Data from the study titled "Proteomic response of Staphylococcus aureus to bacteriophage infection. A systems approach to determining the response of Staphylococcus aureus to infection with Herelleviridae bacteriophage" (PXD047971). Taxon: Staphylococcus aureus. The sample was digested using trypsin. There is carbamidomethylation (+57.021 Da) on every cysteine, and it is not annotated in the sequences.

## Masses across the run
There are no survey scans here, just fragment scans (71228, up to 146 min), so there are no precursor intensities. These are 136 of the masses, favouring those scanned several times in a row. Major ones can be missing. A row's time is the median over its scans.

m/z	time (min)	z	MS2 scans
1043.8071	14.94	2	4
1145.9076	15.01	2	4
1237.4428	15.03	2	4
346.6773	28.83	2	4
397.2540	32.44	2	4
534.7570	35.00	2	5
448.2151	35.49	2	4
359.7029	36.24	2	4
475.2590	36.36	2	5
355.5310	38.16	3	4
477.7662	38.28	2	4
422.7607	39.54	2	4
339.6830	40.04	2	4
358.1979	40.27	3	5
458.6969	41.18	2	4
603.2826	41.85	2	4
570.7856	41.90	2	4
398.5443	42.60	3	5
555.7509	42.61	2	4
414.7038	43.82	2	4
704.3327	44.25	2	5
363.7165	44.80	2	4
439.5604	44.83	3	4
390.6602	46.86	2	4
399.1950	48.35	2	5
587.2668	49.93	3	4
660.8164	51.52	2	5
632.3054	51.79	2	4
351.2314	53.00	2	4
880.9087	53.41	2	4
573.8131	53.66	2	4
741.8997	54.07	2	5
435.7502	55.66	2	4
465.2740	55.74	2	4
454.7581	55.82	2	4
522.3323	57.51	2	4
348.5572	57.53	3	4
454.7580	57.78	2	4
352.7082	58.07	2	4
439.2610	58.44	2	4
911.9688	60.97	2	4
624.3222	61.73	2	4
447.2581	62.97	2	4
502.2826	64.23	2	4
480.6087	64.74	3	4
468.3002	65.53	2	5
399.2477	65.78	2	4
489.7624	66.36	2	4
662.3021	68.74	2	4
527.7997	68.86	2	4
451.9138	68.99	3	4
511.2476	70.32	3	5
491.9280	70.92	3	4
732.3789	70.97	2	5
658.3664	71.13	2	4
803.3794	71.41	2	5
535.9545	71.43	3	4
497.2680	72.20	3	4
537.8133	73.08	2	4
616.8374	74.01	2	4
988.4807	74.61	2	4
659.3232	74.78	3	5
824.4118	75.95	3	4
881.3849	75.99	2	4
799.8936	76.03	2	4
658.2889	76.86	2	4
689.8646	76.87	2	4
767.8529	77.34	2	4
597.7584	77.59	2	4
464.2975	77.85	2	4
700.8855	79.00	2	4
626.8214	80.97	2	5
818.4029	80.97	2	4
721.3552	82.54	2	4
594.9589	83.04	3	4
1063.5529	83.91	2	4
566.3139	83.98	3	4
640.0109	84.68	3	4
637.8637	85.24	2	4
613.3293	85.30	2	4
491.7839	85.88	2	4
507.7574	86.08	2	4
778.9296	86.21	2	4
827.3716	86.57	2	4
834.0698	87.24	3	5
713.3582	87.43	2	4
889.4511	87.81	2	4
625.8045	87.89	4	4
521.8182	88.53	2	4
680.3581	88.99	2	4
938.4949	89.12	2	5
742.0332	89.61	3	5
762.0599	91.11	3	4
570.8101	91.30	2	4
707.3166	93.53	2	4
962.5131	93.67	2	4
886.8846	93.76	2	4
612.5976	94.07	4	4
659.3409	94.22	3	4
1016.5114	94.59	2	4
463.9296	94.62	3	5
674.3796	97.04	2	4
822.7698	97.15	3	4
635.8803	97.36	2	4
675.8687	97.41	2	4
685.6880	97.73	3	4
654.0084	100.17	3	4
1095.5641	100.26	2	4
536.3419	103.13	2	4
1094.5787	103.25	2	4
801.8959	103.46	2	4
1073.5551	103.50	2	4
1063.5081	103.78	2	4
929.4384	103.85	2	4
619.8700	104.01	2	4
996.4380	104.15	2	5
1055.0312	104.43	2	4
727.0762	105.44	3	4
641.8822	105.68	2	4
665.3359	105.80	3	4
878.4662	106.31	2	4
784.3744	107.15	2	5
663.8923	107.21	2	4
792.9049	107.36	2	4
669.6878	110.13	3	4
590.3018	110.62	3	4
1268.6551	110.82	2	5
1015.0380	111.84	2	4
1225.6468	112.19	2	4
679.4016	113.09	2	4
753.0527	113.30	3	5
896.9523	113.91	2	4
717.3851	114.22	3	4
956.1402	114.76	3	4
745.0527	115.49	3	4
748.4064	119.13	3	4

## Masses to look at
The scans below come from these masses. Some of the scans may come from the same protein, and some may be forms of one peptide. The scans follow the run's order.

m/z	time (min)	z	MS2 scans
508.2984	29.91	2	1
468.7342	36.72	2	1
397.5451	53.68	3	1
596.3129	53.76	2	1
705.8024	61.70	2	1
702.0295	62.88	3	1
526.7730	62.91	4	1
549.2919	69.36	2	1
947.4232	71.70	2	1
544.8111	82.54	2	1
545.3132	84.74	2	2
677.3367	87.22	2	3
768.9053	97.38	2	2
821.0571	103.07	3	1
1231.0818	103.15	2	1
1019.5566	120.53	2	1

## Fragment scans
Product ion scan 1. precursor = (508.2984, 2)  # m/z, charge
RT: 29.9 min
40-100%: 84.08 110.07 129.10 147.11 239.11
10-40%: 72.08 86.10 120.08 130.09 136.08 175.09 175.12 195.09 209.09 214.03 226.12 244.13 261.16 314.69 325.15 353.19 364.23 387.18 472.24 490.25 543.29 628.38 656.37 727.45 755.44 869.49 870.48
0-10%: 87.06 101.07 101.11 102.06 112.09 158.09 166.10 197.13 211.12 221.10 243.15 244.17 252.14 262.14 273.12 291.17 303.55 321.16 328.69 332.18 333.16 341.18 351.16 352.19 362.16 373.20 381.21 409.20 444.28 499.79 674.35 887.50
Fragment annotation:
72.08: immonium V
84.08: immonium K-NH3
86.10: immonium L/I
87.06: immonium N
101.11: a1
102.06: immonium E
112.09: immonium R-NH3
129.10: y1-H2O
130.09: y1-NH3
147.11: y1
243.15: y2-H2O
244.13: y2-NH3
261.16: y2
328.69: b5++
499.79: precursor-NH3++
543.29: b4
628.38: a5
656.37: b5
727.45: a6
755.44: b6
869.49: b7
887.50: y7
Matches:
  KREELVNK (very strong)

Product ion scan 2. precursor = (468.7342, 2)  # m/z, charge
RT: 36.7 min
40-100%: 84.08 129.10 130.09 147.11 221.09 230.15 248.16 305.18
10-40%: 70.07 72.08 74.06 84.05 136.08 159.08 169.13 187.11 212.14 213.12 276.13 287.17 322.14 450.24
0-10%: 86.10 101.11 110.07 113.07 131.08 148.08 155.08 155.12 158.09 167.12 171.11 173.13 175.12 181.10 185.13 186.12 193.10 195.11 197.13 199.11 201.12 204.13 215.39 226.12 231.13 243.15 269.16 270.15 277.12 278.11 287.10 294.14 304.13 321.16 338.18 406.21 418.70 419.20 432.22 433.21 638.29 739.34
Fragment annotation:
70.07: immonium P
72.08: immonium V
74.06: immonium T
84.05: immonium E-H2O
136.08: immonium Y
158.09: y1-NH3
169.13: a2
175.12: y1
197.13: b2
321.16: y2-NH3
338.18: y2
418.70: y7++
419.20: y7++ M+1
638.29: y5
739.34: y6
Matches:
  VPTGNEYR selected as M+1 (moderate)

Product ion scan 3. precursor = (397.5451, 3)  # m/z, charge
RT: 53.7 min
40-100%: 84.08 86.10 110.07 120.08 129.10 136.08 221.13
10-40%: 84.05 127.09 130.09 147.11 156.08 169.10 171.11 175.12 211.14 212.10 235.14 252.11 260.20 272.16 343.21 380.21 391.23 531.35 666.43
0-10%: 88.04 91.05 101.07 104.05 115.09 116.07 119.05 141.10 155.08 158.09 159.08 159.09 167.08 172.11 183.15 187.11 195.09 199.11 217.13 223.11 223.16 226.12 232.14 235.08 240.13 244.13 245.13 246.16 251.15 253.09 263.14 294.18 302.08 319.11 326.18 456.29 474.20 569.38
Fragment annotation:
84.08: immonium K-NH3
88.04: immonium D
120.08: immonium F
129.10: y1-H2O
130.09: y1-NH3
147.11: y1
171.11: a2
199.11: b2
294.18: y2
391.23: y3
Matches:
  TPPNFDKPFK (strong)

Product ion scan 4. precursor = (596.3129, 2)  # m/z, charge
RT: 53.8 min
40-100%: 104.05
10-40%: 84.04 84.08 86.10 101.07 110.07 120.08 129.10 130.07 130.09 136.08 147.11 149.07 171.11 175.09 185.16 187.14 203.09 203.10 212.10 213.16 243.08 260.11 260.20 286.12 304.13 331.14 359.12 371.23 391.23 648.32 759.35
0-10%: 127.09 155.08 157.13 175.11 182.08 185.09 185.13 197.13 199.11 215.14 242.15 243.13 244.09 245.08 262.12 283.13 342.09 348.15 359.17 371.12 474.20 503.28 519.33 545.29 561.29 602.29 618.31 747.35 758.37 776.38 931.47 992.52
Fragment annotation:
84.08: immonium K-NH3
120.08: immonium F
129.10: y1-H2O
130.09: y1-NH3
147.11: y1
171.11: a2
199.11: b2
391.23: y3
519.33: y4
545.29: y9++
992.52: y8
Matches:
  TPPNFDKPFK selected as M+1 (moderate)

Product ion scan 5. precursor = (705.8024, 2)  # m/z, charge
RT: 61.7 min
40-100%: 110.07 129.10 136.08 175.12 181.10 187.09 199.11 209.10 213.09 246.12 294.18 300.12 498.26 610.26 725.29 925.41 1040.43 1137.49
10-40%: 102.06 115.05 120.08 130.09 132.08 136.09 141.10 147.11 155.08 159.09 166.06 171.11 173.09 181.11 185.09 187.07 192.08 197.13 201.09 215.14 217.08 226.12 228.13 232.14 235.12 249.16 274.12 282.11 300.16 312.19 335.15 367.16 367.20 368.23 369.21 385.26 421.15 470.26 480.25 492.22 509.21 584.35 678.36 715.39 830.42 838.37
Fragment annotation:
159.09: immonium W
175.12: y1
246.12: a2
274.12: b2
282.11: internal-PDS-H2O
300.12: internal-PDS
509.21: y4
610.26: y5
725.29: y6
838.37: y7
925.41: y8
1040.43: y9
1137.49: y10
Matches:
  SWPDSIDTSCSR (very strong)

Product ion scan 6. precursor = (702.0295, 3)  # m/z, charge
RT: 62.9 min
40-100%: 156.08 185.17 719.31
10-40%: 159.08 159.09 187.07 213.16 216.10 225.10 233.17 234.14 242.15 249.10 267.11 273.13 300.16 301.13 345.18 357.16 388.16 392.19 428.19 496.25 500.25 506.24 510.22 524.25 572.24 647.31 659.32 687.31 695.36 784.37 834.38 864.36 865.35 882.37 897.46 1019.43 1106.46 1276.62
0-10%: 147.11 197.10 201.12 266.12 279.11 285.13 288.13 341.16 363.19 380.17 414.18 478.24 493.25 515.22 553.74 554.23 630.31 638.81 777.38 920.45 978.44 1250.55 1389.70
Fragment annotation:
147.11: y1
159.09: immonium W
185.17: a2
213.16: b2
234.14: y2
345.18: y3-H2O
363.19: y3
380.17: internal-GGHQ
414.18: internal-FHE
500.25: y4
638.81: y11++
647.31: y5
695.36: y12++
784.37: y6
897.46: y7
1276.62: y11
1389.70: y12
Matches:
  VLQSTWLGGHQIHFHESK (very strong)

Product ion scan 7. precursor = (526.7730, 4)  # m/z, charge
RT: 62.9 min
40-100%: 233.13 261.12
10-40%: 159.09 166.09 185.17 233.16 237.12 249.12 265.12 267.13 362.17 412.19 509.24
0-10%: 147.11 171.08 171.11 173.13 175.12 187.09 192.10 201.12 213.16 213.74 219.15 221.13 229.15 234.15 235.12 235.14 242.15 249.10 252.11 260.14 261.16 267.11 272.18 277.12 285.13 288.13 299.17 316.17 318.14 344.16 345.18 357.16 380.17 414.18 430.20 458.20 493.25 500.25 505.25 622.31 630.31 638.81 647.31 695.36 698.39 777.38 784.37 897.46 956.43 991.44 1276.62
Same neutral mass as scan 6, at another charge and at about the same time. Recurring here: that scan's y2, y4, y5, y6, y7, y11, y11++ and y12++.
Fragment annotation:
147.11: y1
159.09: immonium W
185.17: a2
213.16: b2
234.15: y2
345.18: y3-H2O
500.25: y4
638.81: y11++
647.31: y5
695.36: y12++
784.37: y6
897.46: y7
1276.62: y11
Matches:
  VLQSTWLGGHQIHFHESK (very strong)

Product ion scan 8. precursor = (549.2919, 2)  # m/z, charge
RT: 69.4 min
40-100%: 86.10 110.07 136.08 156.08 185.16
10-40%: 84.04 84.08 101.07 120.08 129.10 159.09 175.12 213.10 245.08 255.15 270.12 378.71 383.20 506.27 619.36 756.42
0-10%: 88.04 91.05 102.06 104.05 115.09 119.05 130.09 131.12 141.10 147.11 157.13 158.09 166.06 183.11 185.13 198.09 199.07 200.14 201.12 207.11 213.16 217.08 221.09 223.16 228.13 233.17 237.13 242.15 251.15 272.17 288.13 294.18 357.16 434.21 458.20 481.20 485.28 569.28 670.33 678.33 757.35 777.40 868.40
Against scan 6, this peptide measures about 1006.50 Da lighter. Shared peaks include scan 6's b2. Moved by the same mass: that scan's y11 to 270.12 (y3 here), y12 to 383.20 (y4 here).
Fragment annotation:
84.04: immonium Q-NH3
86.10: immonium L/I
101.07: immonium Q
110.07: immonium H
156.08: y1
159.09: immonium W
185.16: a2
213.10: y2
213.16: b2
228.13: internal-LGG
242.15: internal-LQ
270.12: y3
288.13: internal-TW
383.20: y4
434.21: y8-H2O++
569.28: y5
670.33: y6
868.40: y8-NH3
Matches:
  VLQSTWLGGH (very strong)

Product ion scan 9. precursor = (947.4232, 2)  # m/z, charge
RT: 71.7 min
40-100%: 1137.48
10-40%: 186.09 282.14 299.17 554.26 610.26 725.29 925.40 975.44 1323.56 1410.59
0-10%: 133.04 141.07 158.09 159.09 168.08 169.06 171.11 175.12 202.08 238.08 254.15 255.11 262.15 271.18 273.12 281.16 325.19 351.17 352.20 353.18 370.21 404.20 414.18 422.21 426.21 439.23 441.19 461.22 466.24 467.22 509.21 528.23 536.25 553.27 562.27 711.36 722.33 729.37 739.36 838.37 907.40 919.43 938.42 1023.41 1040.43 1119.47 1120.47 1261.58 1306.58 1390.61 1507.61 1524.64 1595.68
Compared with scan 5, the neutral mass is about 483.24 Da heavier. Shared peaks include that scan's y1, y4, y5, y6, y7, y8, y9 and y10.
Fragment annotation:
133.04: immonium C(cam)
158.09: a2
159.09: immonium W
168.08: b2-H2O
169.06: b2-NH3
171.11: internal-GI
175.12: y1
186.09: b2
202.08: internal-NS
255.11: internal-ANS-H2O
262.15: y2
271.18: a3
273.12: internal-ANS
281.16: b3-H2O
282.14: b3-NH3
299.17: b3
352.20: b4-H2O
353.18: b4-NH3
370.21: b4
466.24: b5-H2O
467.22: b5-NH3
509.21: y4
528.23: internal-PDSID
553.27: b6-H2O
554.26: b6-NH3
610.26: y5
725.29: y6
739.36: b7-H2O
838.37: y7
907.40: y8-H2O
925.40: y8
938.42: precursor-H2O++
1023.41: y9-NH3
1040.43: y9
1119.47: y10-H2O
1120.47: y10-NH3
1137.48: y10
1323.56: y11
1410.59: y12
1507.61: y13-NH3
1524.64: y13
1595.68: y14
Matches:
  QGIANSWPDSIDTSCSR (very strong)

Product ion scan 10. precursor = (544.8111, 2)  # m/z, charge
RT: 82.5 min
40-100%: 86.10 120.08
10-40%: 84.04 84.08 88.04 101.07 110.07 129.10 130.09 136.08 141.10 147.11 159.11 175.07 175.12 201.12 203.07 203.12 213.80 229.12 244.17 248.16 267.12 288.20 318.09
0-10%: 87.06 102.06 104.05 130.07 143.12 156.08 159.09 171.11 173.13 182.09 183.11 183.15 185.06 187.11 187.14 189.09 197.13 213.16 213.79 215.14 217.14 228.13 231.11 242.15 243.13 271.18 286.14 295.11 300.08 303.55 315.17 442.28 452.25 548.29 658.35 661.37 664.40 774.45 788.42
Fragment annotation:
84.04: immonium E-H2O
86.10: immonium L/I
101.07: immonium Q
102.06: immonium E
104.05: immonium M
159.11: a2
175.12: y1
187.11: b2
271.18: y2-NH3
288.20: y2
315.17: b3
548.29: y4
661.37: y5
774.45: y6
Matches:
  SVQLIMEIR (very strong)

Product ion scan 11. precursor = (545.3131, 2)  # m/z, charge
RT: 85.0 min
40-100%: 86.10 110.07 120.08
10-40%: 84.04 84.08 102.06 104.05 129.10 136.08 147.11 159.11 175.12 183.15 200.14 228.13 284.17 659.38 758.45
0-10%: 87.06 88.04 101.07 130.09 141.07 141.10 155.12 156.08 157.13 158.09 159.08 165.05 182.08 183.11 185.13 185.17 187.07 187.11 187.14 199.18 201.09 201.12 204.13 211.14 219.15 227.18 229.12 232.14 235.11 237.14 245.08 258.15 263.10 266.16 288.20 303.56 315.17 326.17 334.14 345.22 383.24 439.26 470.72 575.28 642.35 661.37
Fragment annotation:
84.04: immonium E-H2O
86.10: immonium L/I
101.07: immonium Q
102.06: immonium E
104.05: immonium M
158.09: y1-NH3
159.11: a2
175.12: y1
187.11: b2
288.20: y2
315.17: b3
661.37: y5
Matches:
  SVQLIMEIR selected as M+1 (weak)

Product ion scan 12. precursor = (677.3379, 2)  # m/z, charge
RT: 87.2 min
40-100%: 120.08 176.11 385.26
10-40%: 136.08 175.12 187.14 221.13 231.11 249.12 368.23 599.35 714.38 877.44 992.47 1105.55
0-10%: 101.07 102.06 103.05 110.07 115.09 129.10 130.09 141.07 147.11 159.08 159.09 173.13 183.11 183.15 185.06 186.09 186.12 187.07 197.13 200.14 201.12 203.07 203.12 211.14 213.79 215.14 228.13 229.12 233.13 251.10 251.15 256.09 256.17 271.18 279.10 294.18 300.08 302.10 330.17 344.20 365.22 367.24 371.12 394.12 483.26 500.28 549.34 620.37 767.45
Fragment annotation:
120.08: immonium F
136.08: immonium Y
175.12: y1
183.15: internal-PI-CO
187.14: internal-TL-CO
197.13: internal-TL-H2O
201.12: internal-LD-CO
211.14: internal-PI
215.14: internal-TL
221.13: a2
229.12: internal-LD
231.11: b2-H2O
249.12: b2
251.10: internal-DY-CO
271.18: y2-NH3
279.10: internal-DY
330.17: internal-TLD
344.20: b3-H2O
367.24: y3-H2O
368.23: y3-NH3
385.26: y3
394.12: internal-DYD
483.26: y4-NH3
500.28: y4
599.35: y5
714.38: y6
877.44: y7
992.47: y8
1105.55: y9
Matches:
  FTLDYDVDPIR (very strong)

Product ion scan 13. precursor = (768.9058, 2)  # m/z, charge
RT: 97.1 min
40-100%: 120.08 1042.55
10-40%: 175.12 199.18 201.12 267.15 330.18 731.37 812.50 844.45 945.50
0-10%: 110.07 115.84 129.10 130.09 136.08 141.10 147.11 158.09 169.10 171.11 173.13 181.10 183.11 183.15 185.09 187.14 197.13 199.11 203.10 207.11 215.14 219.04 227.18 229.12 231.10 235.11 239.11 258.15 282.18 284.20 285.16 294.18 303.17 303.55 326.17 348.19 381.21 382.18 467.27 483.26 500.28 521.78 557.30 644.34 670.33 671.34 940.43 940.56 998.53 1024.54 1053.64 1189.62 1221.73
Fragment annotation:
120.08: immonium F
158.09: y1-NH3
171.11: internal-PT-CO
173.13: a2
175.12: y1
181.10: internal-PT-H2O
183.11: b2-H2O
187.14: internal-TI-CO
197.13: internal-TI-H2O
199.11: internal-PT
201.12: b2
207.11: internal-SF-CO
215.14: internal-TI
229.12: internal-ID
235.11: internal-SF
326.17: internal-PID
330.18: b3-H2O
348.19: b3
382.18: internal-SFF
483.26: y4-NH3
500.28: y4
521.78: y10++
557.30: y5
644.34: y6
731.37: y7
844.45: y8
945.50: y9
1024.54: y10-H2O
1042.55: y10
1189.62: y11
Matches:
  ISFFPTISSGPIDR (very strong)

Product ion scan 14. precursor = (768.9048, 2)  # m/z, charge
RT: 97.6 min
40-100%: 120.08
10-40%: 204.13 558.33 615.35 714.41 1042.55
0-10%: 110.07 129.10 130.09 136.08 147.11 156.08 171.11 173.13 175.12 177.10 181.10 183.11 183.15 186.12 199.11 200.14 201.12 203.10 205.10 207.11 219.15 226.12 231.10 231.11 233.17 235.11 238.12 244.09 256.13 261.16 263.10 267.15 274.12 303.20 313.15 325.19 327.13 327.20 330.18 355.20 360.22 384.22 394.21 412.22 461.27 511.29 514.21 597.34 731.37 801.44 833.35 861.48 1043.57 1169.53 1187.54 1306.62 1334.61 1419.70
The same precursor as scan 13 and at about the same time. Shared peaks include scan 13's b2, y1, y7 and y10.
Fragment annotation:
120.08: immonium F
173.13: a2
175.12: y1
183.11: b2-H2O
201.12: b2
330.18: b3-H2O
355.20: internal-SGPI
731.37: y7
1042.55: y10
Matches:
  ISFFPTISSGPIDR (weak)

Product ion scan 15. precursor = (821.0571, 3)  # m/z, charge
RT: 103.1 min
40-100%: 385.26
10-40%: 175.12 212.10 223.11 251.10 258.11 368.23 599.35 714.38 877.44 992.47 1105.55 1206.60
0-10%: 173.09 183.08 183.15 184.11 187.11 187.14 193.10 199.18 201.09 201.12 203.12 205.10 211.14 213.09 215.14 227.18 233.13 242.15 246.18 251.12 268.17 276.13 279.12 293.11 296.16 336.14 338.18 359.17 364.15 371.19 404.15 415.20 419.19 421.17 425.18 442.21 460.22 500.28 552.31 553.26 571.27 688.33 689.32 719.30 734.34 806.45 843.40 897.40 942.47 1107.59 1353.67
Relative to scan 12, the neutral mass is about 1107.49 Da heavier. The peaks in common include scan 12's y1, y3, y4, y5, y6, y7, y8 and y9.
Fragment annotation:
173.09: a2
175.12: y1
183.08: b2-H2O
183.15: internal-PI-CO
184.11: internal-PN-CO
187.14: internal-TL-CO
201.09: b2
211.14: internal-PI
212.10: internal-PN
213.09: internal-DP
215.14: internal-TL
242.15: internal-IQ
258.11: internal-QE
293.11: internal-EY
296.16: b3-H2O
359.17: internal-PNF
368.23: y3-NH3
371.19: internal-IQE
385.26: y3
421.17: internal-QEY
460.22: internal-PNFT
500.28: y4
553.26: b5-H2O
571.27: b5
599.35: y5
688.33: internal-PNFTLD
714.38: y6
734.34: b6
877.44: y7
897.40: b7
992.47: y8
1105.55: y9
1206.60: y10
1353.67: y11
Matches:
  EAIQEYYPNFTLDYDVDPIR (very strong)

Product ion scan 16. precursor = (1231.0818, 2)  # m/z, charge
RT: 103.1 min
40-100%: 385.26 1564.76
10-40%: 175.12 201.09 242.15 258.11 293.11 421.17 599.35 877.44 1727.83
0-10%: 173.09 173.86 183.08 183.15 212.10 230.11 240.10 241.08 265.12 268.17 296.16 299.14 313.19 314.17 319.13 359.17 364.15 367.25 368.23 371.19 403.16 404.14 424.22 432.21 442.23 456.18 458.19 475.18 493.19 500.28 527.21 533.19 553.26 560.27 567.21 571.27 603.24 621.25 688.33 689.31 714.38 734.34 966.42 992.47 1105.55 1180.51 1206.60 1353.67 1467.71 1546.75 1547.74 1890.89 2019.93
The same neutral mass as scan 15, in a different charge state and at about the same time. The peaks in common include scan 15's y4, y5, y6, y7, y8, y9, y10 and y11.
Fragment annotation:
173.09: a2
175.12: y1
183.08: b2-H2O
201.09: b2
212.10: internal-PN
230.11: internal-QE-CO
240.10: internal-QE-H2O
242.15: internal-IQ
258.11: internal-QE
265.12: internal-EY-CO
293.11: internal-EY
296.16: b3-H2O
313.19: internal-AIQ
314.17: b3
359.17: internal-PNF
367.25: y3-H2O
368.23: y3-NH3
371.19: internal-IQE
385.26: y3
403.16: internal-QEY-H2O
421.17: internal-QEY
424.22: b4-H2O
442.23: b4
456.18: internal-EYY
493.19: internal-DYDV
500.28: y4
553.26: b5-H2O
571.27: b5
599.35: y5
688.33: internal-PNFTLD
714.38: y6
734.34: b6
877.44: y7
992.47: y8
1105.55: y9
1206.60: y10
1353.67: y11
1467.71: y12
1546.75: y13-H2O
1547.74: y13-NH3
1564.76: y13
1727.83: y14
1890.89: y15
2019.93: y16
Matches:
  EAIQEYYPNFTLDYDVDPIR (very strong)

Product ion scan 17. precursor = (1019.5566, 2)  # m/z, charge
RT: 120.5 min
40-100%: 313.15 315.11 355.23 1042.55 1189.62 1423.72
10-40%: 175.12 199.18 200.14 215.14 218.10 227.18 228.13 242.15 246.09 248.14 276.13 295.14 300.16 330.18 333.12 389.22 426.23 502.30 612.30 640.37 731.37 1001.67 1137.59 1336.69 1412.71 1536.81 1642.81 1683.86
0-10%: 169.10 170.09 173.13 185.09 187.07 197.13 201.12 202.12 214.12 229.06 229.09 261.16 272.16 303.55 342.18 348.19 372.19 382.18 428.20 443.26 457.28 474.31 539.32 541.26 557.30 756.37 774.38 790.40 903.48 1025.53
Against scan 13, the neutral mass is about 501.30 Da heavier. Shared peaks include scan 13's y1, y5, y7, y10 and y11.
Fragment annotation:
173.13: internal-IS-CO
175.12: y1
197.13: internal-TI-H2O
199.18: a2
201.12: internal-IS
215.14: internal-TI
227.18: b2
242.15: internal-IQ
248.14: internal-QF-CO
261.16: internal-FI
276.13: internal-QF
330.18: internal-FIS-H2O
348.19: internal-FIS
355.23: b3
382.18: internal-SFF
389.22: internal-IQF
474.31: a4
502.30: b4
557.30: y5
731.37: y7
1025.53: y10-NH3
1042.55: y10
1189.62: y11
1336.69: y12
1423.72: y13
1536.81: y14
1683.86: y15
Matches:
  LIQFISFFPTISSGPIDR (very strong)

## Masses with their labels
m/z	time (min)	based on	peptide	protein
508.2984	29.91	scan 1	KREELVNK	rpsN
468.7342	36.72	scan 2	VPTGNEYR selected as M+1 (uncertain)	dltB, if the peptide is right
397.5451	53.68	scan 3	TPPNFDKPFK	dltB
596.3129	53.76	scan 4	TPPNFDKPFK selected as M+1 (uncertain)	dltB, if the peptide is right
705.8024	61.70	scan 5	SWPDSIDTSCSR	SAV0553
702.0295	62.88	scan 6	VLQSTWLGGHQIHFHESK	dltB
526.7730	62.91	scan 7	VLQSTWLGGHQIHFHESK	dltB
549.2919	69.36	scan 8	VLQSTWLGGH	dltB
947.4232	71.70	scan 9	QGIANSWPDSIDTSCSR	SAV0553
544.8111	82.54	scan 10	SVQLIMEIR	dltB
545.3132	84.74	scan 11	SVQLIMEIR selected as M+1 (uncertain)	dltB, if the peptide is right
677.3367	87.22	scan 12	FTLDYDVDPIR	SAV0553
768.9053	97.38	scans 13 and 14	ISFFPTISSGPIDR	dltB
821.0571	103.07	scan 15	EAIQEYYPNFTLDYDVDPIR	SAV0553
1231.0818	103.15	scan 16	EAIQEYYPNFTLDYDVDPIR	SAV0553
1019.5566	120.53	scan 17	LIQFISFFPTISSGPIDR	dltB

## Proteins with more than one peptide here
- Scans 3, 6, 7, 8, 10, 13 and 17: 6 peptides of Teichoic acid D-alanyltransferase (dltB, Q53662). These scans cover residues 109-126, 143-151, 163-180 and 273-282 of its 404 residues. Scans 2, 4, 11 and 14 may belong here too.
- Scans 5, 9, 12, 15 and 16: 4 peptides of Uncharacterized epimerase/dehydratase SAV0553 (SAV0553, Q99W56). These scans cover residues 253-289 of its 321 residues.